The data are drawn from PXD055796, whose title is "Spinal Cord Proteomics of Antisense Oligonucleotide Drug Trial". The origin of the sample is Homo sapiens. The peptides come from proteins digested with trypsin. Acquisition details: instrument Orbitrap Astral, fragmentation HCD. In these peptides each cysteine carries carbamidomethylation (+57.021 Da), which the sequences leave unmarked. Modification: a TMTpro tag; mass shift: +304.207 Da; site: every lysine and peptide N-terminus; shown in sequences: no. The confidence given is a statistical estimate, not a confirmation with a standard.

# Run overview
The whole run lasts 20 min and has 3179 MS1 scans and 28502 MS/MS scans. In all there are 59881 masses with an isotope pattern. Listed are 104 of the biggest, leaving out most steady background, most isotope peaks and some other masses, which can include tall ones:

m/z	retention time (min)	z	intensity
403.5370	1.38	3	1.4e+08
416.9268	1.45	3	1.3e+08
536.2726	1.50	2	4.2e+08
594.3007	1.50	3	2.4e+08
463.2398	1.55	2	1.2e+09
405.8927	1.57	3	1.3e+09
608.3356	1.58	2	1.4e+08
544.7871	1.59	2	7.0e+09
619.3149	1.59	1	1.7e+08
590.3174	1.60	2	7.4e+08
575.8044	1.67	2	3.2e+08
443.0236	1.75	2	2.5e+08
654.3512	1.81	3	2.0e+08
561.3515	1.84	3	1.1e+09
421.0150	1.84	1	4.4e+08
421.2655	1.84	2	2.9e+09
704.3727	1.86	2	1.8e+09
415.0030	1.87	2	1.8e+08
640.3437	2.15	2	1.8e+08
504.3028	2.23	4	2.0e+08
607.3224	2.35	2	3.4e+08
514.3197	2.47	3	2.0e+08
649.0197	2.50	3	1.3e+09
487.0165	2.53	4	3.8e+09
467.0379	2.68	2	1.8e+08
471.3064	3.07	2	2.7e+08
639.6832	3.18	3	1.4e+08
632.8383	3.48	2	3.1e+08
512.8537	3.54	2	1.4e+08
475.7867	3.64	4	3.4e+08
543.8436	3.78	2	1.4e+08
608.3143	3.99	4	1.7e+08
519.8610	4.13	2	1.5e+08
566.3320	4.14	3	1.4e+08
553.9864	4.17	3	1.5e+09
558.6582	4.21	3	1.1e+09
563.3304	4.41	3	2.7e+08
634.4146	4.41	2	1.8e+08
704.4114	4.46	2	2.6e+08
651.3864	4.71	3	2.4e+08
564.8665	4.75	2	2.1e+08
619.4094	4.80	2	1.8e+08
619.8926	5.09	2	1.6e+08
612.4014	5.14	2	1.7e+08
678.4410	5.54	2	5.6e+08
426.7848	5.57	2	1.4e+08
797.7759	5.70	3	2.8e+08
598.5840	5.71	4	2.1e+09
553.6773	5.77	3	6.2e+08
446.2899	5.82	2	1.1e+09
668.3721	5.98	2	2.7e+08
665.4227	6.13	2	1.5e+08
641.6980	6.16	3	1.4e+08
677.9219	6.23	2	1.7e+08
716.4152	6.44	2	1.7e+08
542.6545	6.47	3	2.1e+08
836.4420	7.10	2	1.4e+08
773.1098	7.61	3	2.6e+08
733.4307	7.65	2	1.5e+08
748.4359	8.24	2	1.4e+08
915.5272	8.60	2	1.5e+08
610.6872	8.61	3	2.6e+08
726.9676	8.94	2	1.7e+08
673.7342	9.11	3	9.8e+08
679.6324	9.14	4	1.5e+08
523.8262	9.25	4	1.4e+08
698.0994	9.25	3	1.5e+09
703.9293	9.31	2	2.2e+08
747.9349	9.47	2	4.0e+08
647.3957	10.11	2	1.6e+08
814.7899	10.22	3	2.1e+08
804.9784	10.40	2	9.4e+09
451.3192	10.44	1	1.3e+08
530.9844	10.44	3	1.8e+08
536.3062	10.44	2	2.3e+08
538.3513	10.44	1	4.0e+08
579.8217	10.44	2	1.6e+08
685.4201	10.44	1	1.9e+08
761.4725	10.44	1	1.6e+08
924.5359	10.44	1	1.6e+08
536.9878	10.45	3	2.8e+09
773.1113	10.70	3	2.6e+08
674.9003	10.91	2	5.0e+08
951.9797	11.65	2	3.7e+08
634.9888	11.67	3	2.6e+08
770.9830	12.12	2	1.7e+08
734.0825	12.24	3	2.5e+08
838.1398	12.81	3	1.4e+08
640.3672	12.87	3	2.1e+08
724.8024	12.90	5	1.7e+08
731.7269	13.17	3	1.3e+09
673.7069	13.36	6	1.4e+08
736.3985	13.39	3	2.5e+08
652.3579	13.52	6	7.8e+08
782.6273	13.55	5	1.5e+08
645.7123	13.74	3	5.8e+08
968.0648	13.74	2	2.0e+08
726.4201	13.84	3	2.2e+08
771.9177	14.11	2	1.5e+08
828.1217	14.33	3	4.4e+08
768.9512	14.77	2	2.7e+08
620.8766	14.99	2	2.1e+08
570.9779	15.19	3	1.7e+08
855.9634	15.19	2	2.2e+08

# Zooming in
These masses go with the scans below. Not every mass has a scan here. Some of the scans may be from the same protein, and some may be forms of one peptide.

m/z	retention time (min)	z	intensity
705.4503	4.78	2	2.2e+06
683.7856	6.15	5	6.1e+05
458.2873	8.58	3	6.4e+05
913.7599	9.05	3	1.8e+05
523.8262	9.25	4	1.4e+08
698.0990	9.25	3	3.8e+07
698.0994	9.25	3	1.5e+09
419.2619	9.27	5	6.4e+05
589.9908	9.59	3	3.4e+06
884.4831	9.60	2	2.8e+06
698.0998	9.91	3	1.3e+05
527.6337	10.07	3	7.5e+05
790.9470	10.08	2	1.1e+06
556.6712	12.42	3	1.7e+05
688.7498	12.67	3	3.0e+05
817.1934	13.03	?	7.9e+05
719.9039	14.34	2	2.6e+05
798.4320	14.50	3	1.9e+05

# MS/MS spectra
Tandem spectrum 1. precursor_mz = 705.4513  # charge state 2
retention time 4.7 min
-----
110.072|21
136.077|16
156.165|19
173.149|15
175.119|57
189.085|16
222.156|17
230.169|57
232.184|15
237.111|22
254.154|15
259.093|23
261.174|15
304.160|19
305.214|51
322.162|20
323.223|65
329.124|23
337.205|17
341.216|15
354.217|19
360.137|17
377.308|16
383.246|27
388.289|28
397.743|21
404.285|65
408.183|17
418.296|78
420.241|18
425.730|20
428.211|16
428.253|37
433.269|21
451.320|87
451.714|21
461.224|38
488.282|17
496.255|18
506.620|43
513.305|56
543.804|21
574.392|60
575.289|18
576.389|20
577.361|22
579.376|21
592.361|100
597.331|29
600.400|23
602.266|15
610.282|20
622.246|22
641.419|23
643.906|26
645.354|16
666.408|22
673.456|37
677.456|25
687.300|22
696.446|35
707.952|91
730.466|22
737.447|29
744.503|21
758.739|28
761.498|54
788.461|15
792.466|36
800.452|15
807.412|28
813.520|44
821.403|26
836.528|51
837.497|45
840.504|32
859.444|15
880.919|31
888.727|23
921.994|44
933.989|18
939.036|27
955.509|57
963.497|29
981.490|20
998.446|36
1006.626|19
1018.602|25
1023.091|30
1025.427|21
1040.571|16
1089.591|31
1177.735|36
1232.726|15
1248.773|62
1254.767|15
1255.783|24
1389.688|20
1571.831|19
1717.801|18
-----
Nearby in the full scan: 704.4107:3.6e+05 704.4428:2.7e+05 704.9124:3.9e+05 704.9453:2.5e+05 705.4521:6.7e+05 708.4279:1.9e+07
Labelled peaks:
y(1) 451.320
y(2) 579.376
y(3) 666.408
y(4) 737.447
y(5) 836.528
y(7) 1006.626
b(1) 404.285
b(3) 574.392
b(4) 673.456
b(5) 744.503
b(6)-H2O 813.520
p-H2O 2+ 696.446
tag ion 305.214
Hits:
  VGLVASQK: high
Source protein: Lysosomal acid glucosylceramidase (GBA1, P04062)

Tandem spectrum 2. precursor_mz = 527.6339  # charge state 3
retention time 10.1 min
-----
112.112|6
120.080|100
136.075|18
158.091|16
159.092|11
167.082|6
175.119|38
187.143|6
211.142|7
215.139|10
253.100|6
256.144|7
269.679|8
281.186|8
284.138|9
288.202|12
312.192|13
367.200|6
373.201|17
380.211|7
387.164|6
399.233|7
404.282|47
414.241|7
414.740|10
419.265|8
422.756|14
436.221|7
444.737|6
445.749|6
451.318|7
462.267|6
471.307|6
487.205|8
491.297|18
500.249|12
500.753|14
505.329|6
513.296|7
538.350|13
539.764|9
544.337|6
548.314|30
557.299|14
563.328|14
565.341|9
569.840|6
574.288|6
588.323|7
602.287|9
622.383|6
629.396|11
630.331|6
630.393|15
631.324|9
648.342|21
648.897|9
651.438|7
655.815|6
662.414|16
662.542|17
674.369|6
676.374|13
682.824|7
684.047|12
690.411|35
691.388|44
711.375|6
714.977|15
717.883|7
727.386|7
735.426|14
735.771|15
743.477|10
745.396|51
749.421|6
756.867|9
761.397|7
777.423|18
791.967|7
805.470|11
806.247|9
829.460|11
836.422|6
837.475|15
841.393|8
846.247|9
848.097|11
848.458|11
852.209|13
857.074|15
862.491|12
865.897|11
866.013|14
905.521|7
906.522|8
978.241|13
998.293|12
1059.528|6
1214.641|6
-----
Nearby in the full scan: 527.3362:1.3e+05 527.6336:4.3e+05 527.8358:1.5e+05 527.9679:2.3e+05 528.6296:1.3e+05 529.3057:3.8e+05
Labelled peaks:
y(1) 175.119
y(2) 288.202
y(4) 563.328
y(5) 691.388
y(7) 905.521
b(1) 491.297
b(2) 548.314
b(3) 676.374
b(4) 777.423
y(1)-NH3 158.091
y(3)-NH3 399.233
y(5)-NH3 674.369
imm F 120.080
imm W 159.092
y(7) M+1 906.522
Hits:
  WGQTLQFQLR: high
Source protein: 1-phosphatidylinositol 4,5-bisphosphate phosphodiesterase delta-3 (PLCD3, Q8N3E9)
Probably co-isolated: VTGQFPWSSLR/3 at m/z 527.96, with y(4) 462.267, b(2) 505.329, y(5) 648.342, b(4) 690.411, y(6) 745.396, b(5) 837.475

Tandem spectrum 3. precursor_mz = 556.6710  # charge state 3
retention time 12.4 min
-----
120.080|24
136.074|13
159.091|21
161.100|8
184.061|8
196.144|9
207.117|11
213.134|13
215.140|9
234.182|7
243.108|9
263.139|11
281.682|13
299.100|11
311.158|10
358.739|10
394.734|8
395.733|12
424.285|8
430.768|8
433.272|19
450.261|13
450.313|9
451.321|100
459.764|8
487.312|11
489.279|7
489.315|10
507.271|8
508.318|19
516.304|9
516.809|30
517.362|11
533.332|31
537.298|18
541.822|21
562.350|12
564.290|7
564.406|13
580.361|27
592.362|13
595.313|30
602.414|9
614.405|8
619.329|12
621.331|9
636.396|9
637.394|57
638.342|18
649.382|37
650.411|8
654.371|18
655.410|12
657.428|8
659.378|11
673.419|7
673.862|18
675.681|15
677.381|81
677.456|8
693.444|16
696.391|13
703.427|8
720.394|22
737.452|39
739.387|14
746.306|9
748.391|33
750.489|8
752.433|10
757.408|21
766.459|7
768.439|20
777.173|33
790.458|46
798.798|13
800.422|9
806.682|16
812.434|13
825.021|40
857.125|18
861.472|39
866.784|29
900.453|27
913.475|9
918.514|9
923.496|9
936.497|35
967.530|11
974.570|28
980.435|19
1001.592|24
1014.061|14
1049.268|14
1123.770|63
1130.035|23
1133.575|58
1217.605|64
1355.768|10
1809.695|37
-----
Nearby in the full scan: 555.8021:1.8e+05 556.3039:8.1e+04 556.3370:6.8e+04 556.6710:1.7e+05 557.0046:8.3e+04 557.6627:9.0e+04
Labelled peaks:
y(1) 451.321
y(2) 637.394
y(3) 750.489
b(2) 507.271
b(3) 564.290
b(4) 677.381
b(5) 790.458
b(6) 918.514
b(4)-H2O 659.378
a(4) 649.382
imm W 159.091
Hits:
  SDGLLQLWK: high
Source protein: Pleckstrin homology-like domain family A member 1 (PHLDA1, Q8WV24)

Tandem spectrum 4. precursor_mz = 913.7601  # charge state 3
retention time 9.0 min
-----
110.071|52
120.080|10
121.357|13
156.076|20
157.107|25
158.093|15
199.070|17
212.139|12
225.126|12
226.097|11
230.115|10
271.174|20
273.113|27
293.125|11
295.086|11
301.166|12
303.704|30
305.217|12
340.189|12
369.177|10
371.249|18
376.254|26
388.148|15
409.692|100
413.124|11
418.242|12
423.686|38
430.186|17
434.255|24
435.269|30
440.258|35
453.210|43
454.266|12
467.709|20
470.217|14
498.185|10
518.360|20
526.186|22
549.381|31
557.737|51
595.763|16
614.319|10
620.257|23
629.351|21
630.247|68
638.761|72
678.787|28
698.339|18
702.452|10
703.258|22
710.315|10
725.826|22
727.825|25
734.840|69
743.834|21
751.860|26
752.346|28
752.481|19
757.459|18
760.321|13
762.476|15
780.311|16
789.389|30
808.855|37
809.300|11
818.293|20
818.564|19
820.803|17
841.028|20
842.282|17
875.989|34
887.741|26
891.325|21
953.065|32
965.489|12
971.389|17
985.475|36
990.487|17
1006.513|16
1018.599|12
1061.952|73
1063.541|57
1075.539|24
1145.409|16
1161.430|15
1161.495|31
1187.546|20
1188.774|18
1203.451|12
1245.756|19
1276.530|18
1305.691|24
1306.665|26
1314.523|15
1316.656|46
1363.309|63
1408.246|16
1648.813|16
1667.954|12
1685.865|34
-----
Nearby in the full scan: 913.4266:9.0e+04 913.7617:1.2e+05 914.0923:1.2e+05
Labelled peaks:
y(3) 435.269
y(8) 1006.513
y(9) 1063.541
y(11) 1305.691
b(1) 434.255
b(4) 2+ 423.686
b(7) 1161.495
b(8) 1276.530
b(8) 2+ 638.761
y(1)-H2O 157.107
y(1)-NH3 158.093
y(2)-NH3 271.174
y(3)-NH3 418.242
b(8)-NH3 2+ 630.247
internal-CDH 413.124
imm H 110.071
imm F 120.080
Hits:
  ECDHSNNDRLEGAEIEEFLR with an M+2 precursor: very low
  ECDHSN(+0.98)NDRLEGAEIEEFLR with an M+1 precursor: very low
  ECDHSNN(+0.98)DRLEGAEIEEFLR with an M+1 precursor: very low
Deamidation and a 13C precursor both add about 1 Da.
Source protein: 1-phosphatidylinositol 4,5-bisphosphate phosphodiesterase delta-3 (PLCD3, Q8N3E9), if the peptide is right

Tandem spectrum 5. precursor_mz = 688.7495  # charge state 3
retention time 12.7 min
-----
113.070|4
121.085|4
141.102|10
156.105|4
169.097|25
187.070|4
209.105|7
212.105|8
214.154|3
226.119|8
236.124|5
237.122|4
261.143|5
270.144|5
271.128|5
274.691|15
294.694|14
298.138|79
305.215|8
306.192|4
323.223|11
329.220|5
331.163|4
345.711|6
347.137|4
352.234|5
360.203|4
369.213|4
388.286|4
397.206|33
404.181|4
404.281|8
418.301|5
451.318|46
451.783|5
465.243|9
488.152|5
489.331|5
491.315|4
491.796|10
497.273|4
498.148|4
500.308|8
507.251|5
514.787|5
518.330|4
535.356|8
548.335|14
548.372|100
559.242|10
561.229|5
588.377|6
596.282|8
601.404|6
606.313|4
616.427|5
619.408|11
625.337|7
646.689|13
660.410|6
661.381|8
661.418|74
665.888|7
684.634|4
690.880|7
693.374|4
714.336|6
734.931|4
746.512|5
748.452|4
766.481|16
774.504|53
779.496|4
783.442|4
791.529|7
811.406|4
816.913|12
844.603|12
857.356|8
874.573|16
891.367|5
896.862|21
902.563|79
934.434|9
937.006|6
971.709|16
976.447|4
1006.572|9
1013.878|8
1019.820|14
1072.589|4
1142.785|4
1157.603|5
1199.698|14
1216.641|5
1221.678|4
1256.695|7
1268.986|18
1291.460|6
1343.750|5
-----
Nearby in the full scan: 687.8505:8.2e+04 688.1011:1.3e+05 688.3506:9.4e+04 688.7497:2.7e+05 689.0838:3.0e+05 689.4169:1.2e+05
Labelled peaks:
y(1) 451.318
y(2) 548.372
y(2) 2+ 274.691
y(3) 619.408
y(4) 766.481
b(1) 404.281
b(2) 491.315
b(3) 548.335
b(4) 661.418
b(5) 774.504
b(6) 902.563
b(9) 1199.698
a(5) 746.512
a(6) 874.573
internal-PAE 298.138
internal-PAEV 397.206
tag ion 305.215
Hits:
  VSGLIQPAEVFAPK: high
Source protein: Myotubularin-related protein 13 (SBF2, Q86WG5)

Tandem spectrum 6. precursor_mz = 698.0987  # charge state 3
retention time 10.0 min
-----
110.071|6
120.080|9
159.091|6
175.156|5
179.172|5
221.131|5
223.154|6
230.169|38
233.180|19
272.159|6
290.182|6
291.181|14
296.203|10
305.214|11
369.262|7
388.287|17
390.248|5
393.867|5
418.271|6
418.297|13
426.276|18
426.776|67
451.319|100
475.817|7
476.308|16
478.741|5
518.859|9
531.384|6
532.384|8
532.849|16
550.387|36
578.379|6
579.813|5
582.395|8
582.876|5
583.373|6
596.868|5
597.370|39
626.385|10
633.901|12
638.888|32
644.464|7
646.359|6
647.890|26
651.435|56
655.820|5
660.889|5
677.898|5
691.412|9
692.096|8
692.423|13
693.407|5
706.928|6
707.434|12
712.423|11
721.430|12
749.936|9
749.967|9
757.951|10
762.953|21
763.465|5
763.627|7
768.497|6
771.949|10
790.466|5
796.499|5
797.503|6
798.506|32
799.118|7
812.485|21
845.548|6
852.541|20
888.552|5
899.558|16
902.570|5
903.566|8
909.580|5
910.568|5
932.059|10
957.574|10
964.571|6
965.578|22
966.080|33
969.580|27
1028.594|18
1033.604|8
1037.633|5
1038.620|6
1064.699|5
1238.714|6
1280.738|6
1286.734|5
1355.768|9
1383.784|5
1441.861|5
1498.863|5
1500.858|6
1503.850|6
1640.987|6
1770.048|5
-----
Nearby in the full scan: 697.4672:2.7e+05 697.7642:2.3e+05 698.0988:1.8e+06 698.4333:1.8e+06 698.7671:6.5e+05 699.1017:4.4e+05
Labelled peaks:
y(1) 451.319
y(2) 550.387
y(3) 651.435
y(4) 798.506
y(5) 899.558
y(6) 1028.594
y(9) 1355.768
b(1) 2+ 369.262
b(2) 852.541
b(2) 2+ 426.776
b(3) 2+ 476.308
b(4) 1064.699
b(4) 2+ 532.849
b(5) 2+ 597.370
b(6) 2+ 647.890
b(7) 1441.861
b(7) 2+ 721.430
b(8) 2+ 771.949
b(6)-H2O 2+ 638.888
b(7)-H2O 2+ 712.423
b(8)-H2O 2+ 762.953
b(9)-H2O 2+ 812.485
p-H2O 3+ 692.096
p-NH3 3+ 692.423
imm F 120.080
tag ion 305.214
Hits:
  KDVLETFTVK: high
Source protein: CD9 antigen (CD9, P21926)

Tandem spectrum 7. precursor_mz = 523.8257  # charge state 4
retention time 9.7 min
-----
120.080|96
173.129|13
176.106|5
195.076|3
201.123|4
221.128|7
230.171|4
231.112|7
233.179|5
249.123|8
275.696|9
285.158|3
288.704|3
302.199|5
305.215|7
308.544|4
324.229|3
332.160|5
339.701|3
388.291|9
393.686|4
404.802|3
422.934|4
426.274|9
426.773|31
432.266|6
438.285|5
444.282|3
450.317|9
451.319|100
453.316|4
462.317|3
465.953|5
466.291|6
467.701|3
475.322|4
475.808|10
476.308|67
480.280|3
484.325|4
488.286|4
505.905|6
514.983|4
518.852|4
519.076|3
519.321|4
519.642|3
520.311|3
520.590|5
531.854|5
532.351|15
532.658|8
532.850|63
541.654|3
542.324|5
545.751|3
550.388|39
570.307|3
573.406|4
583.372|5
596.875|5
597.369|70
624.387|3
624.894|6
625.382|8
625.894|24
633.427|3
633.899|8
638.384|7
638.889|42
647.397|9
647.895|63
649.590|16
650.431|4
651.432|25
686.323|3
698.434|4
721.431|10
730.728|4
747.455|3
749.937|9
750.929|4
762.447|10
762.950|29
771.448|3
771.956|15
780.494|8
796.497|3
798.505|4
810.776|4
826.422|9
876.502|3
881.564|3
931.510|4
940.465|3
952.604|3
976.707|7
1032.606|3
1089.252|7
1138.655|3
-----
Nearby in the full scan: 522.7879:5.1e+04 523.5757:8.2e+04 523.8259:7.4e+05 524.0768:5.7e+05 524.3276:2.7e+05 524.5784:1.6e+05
Same neutral mass as scan 6, at another charge and at about the same time. The peaks in common include scan 6's b(5) 2+, b(6) 2+, b(7) 2+, b(8) 2+, y(1), y(2), y(3) and y(4).
Labelled peaks:
y(1) 451.319
y(2) 550.388
y(2) 2+ 275.696
y(3) 651.432
y(4) 798.505
y(9) 4+ 339.701
b(2) 2+ 426.773
b(3) 2+ 476.308
b(4) 2+ 532.850
b(5) 2+ 597.369
b(6) 2+ 647.895
b(7) 2+ 721.431
b(8) 2+ 771.956
y(3)-H2O 633.427
y(4)-H2O 780.494
b(6)-H2O 2+ 638.889
b(8)-H2O 2+ 762.950
p-H2O 4+ 519.321
internal-TV-CO 173.129
internal-TV 201.123
internal-TF-CO 221.128
internal-TF-H2O 231.112
internal-TF 249.123
imm F 120.080
tag ion 305.215
Hits:
  KDVLETFTVK: high
Source protein: CD9 antigen (CD9, P21926)

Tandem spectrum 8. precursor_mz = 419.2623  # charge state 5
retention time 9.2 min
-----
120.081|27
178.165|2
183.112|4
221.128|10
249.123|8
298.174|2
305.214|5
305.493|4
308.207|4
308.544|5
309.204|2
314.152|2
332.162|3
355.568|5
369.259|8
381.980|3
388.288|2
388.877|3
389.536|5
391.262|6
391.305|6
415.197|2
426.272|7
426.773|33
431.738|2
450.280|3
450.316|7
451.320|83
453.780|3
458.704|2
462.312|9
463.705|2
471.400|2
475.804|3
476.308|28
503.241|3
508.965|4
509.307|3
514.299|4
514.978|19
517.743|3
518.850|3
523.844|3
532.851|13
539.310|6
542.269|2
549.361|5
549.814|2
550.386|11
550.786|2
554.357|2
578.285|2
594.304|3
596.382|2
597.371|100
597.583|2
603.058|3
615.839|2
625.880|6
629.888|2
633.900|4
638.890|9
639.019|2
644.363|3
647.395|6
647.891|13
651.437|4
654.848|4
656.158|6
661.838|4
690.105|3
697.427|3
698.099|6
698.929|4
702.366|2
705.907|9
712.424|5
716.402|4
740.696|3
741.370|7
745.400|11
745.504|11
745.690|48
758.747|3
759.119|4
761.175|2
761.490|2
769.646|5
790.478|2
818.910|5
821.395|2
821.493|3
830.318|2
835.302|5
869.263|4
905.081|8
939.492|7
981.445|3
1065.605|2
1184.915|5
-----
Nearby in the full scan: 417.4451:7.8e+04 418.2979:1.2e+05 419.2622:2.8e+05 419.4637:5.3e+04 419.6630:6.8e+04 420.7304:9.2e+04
Same neutral mass as scan 6, at another charge. Shared peaks include that scan's b(2) 2+, b(3) 2+, b(4) 2+, b(5) 2+, b(6) 2+, y(1), y(2) and y(3).
Labelled peaks:
y(1) 451.320
y(2) 550.386
y(3) 651.437
y(5) 2+ 450.280
b(1) 2+ 369.259
b(2) 2+ 426.773
b(3) 2+ 476.308
b(4) 2+ 532.851
b(5) 2+ 597.371
b(6) 2+ 647.891
b(9) 2+ 821.493
b(4)-H2O 2+ 523.844
b(6)-H2O 2+ 638.890
b(7)-H2O 2+ 712.424
p 3+ 698.099
internal-TF-CO 221.128
internal-TF 249.123
imm F 120.081
tag ion 305.214
Hits:
  KDVLETFTVK: high
Source protein: CD9 antigen (CD9, P21926)

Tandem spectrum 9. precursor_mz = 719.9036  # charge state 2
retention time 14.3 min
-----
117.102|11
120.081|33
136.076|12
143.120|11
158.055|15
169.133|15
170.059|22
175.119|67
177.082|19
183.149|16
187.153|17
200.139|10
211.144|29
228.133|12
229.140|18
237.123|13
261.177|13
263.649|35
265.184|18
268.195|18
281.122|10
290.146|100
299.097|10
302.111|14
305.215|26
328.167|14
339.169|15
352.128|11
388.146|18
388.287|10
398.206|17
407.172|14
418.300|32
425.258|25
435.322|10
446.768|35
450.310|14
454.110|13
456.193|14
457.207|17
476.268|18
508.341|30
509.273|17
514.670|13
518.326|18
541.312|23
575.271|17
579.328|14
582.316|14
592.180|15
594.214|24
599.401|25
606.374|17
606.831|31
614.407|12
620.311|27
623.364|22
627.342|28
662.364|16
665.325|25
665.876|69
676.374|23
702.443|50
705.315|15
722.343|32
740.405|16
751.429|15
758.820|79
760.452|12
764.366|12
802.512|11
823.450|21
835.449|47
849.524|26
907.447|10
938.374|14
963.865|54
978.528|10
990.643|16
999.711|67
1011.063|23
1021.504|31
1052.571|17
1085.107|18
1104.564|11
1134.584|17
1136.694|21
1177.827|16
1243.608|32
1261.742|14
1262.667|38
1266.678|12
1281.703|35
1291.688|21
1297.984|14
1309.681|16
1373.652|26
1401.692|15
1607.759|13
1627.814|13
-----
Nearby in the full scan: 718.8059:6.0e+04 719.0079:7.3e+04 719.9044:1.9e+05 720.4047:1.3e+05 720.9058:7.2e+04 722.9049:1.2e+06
Labelled peaks: none
Hits: none found

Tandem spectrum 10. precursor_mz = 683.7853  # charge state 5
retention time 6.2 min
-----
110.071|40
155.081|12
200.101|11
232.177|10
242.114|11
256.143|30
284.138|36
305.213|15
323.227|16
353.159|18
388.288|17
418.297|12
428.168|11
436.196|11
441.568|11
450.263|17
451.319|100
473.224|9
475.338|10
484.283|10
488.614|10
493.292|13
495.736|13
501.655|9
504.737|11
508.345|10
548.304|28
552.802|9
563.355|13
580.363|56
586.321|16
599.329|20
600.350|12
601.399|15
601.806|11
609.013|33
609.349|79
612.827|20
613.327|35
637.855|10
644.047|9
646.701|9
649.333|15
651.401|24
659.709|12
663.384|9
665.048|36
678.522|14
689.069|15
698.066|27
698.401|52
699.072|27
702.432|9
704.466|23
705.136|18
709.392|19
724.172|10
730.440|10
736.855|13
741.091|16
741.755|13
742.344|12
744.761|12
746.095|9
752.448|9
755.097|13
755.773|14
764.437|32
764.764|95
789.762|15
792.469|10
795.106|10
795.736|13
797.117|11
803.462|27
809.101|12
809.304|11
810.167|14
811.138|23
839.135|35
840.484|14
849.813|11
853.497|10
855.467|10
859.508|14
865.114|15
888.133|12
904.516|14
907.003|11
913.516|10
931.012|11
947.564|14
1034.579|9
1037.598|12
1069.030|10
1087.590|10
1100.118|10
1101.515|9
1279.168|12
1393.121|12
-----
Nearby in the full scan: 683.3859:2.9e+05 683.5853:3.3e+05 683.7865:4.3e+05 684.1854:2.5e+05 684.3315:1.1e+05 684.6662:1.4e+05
Labelled peaks:
y(1) 451.319
y(2) 580.363
y(3) 651.401
y(4) 752.448
b(1) 418.297
b(3) 702.432
b(5) 2+ 484.283
b(6) 2+ 548.304
b(7) 2+ 612.827
b(10) 3+ 609.013
b(12) 3+ 665.048
b(13) 3+ 698.066
b(15) 3+ 764.437
y(7)-H2O 2+ 552.802
b(10)-NH3 2+ 904.516
b(13)-H2O 2+ 1037.598
internal-PAK 601.399
internal-EPAK 730.440
imm H 110.071
tag ion 305.213
b(10) 3+ M+1 609.349
b(7) 2+ M+1 613.327
b(13) 3+ M+1 698.401
Hits:
  LFHQHQEPAKPAVQAPWSTAEK with an M+2 precursor: high
Source protein: Intersectin-1 (ITSN1, Q15811)

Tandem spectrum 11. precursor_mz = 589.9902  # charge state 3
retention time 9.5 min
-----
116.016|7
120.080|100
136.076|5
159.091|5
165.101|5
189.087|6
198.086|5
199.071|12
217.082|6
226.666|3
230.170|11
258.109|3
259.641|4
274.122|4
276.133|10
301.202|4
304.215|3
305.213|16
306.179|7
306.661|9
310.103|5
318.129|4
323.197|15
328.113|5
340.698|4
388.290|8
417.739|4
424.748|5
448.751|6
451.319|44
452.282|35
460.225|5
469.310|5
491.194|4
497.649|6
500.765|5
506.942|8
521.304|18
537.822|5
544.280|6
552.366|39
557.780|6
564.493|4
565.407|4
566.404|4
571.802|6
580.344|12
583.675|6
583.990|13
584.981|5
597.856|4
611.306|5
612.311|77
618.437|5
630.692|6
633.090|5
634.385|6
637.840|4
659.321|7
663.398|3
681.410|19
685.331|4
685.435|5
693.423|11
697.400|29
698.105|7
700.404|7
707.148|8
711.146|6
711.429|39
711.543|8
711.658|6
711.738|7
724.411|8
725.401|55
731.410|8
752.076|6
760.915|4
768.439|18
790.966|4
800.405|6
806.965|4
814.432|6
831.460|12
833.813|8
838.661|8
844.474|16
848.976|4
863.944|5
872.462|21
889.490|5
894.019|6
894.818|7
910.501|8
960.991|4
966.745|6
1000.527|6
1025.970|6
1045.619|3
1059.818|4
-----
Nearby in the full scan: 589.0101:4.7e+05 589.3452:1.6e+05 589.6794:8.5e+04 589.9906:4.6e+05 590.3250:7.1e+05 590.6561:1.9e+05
Labelled peaks:
y(1) 451.319
y(2) 552.366
y(3) 681.410
y(4) 768.439
y(5) 2+ 448.751
b(1) 452.282
b(2) 612.311
b(3) 725.401
b(4) 872.462
b(5) 1000.527
y(3)-H2O 663.398
a(3) 697.400
a(4) 844.474
p-H2O 3+ 583.990
internal-SE-CO 189.087
internal-SE-H2O 199.071
internal-SE 217.082
internal-CL 274.122
internal-FQ 276.133
internal-SET 318.129
imm F 120.080
tag ion 305.213
Hits:
  FCLFQSETK: high
Source protein: Lactotransferrin (LTF, P02788)

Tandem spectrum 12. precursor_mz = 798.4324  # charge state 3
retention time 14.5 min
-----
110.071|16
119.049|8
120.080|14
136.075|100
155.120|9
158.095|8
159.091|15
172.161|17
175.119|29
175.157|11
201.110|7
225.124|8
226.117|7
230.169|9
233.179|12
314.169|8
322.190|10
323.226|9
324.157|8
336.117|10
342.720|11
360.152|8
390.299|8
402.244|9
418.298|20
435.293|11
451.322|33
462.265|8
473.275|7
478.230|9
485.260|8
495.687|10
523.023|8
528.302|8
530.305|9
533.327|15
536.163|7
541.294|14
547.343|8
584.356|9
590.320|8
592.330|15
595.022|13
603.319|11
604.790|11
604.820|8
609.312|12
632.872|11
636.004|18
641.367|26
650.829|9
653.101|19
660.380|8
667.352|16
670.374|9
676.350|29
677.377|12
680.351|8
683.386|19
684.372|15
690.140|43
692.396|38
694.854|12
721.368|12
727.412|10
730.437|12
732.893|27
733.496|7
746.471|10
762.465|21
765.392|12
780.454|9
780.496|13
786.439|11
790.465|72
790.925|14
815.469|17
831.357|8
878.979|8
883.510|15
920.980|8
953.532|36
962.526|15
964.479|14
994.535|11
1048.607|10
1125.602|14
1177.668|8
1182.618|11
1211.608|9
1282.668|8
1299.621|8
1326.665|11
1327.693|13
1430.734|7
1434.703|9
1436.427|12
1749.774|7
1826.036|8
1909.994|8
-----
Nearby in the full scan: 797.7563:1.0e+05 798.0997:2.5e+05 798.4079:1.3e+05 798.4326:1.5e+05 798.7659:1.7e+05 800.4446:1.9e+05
Labelled peaks:
y(1) 175.119
y(3) 402.244
y(4) 530.305
y(7) 815.469
y(8) 962.526
y(9) 1125.602
y(10) 1182.618
y(12) 1326.665
b(1) 418.298
b(2) 533.327
b(4) 677.377
b(5) 790.465
b(6) 953.532
b(11) 1430.734
y(1)-NH3 158.095
b(7)-H2O 1048.607
a(1) 390.299
a(5) 762.465
imm F 120.080
imm Y 136.075
Hits:
  IDSGLYLGSGYFTAIQNLR with an M+1 precursor: high
Source protein: Lactotransferrin (LTF, P02788)

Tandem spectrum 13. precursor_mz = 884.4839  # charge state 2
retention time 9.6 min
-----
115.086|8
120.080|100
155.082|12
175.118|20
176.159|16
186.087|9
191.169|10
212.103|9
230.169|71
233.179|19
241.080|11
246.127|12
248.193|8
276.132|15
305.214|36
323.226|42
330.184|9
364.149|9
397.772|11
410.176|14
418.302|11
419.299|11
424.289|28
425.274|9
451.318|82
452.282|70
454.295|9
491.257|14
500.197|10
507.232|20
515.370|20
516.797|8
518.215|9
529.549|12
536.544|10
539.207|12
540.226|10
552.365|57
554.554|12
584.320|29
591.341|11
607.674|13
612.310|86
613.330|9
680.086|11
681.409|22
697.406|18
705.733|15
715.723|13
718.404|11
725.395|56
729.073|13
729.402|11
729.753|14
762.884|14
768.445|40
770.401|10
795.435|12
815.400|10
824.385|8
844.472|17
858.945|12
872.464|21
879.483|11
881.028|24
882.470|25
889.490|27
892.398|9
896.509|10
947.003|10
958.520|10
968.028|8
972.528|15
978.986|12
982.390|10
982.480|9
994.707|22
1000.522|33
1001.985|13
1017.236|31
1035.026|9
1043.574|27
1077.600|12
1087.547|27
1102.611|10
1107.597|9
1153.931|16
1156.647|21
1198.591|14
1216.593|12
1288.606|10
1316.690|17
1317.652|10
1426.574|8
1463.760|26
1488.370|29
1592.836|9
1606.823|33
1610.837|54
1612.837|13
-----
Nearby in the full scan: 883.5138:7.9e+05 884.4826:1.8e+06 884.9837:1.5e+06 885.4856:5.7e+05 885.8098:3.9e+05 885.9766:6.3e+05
The same neutral mass as scan 11, at another charge and at about the same time. The peaks in common include scan 11's b(2), b(3), b(4), b(5), y(1), y(2), y(3) and y(4).
Labelled peaks:
y(1) 451.318
y(2) 552.365
y(3) 681.409
y(4) 768.445
y(5) 896.509
y(6) 1043.574
y(7) 1156.647
y(8) 1316.690
b(1) 452.282
b(2) 612.310
b(3) 725.395
b(4) 872.464
b(5) 1000.522
b(6) 1087.547
b(7) 1216.593
b(8) 1317.652
y(5)-NH3 879.483
b(7)-H2O 1198.591
a(1) 424.289
a(2) 584.320
a(3) 697.406
a(4) 844.472
a(5) 972.528
internal-FQ 276.132
imm F 120.080
tag ion 305.214
Hits:
  FCLFQSETK: high
Source protein: Lactotransferrin (LTF, P02788)

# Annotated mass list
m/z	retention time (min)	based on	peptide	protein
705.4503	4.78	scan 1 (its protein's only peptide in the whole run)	VGLVASQK	GBA1 (rests on one peptide)
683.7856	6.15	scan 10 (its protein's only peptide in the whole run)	LFHQHQEPAKPAVQAPWSTAEK with an M+2 precursor	ITSN1 (rests on one peptide)
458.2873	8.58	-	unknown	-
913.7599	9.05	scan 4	ECDHSNNDRLEGAEIEEFLR with an M+2 precursor (only a guess)	PLCD3, if the peptide is right
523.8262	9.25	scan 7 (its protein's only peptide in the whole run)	KDVLETFTVK	CD9 (rests on one peptide)
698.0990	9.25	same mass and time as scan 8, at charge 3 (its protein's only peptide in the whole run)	KDVLETFTVK	CD9 (rests on one peptide)
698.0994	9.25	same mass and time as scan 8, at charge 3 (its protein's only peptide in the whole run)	KDVLETFTVK	CD9 (rests on one peptide)
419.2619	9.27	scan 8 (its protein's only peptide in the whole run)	KDVLETFTVK	CD9 (rests on one peptide)
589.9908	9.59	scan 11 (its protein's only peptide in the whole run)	FCLFQSETK	LTF (rests on one peptide)
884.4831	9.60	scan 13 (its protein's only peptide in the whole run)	FCLFQSETK	LTF (rests on one peptide)
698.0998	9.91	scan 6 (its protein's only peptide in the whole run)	KDVLETFTVK	CD9 (rests on one peptide)
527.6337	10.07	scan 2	WGQTLQFQLR	PLCD3
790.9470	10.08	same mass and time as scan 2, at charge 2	WGQTLQFQLR	PLCD3
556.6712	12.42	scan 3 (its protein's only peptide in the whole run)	SDGLLQLWK	PHLDA1 (rests on one peptide)
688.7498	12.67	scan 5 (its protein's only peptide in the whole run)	VSGLIQPAEVFAPK	SBF2 (rests on one peptide)
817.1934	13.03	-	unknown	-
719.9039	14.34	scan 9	unknown	-
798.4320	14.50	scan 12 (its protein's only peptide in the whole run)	IDSGLYLGSGYFTAIQNLR with an M+1 precursor	LTF (rests on one peptide)

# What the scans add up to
- Scans 11, 12 and 13: 2 peptides of Lactotransferrin (LTF, P02788). These scans cover residues 333-351 and 650-658 of its 710 residues.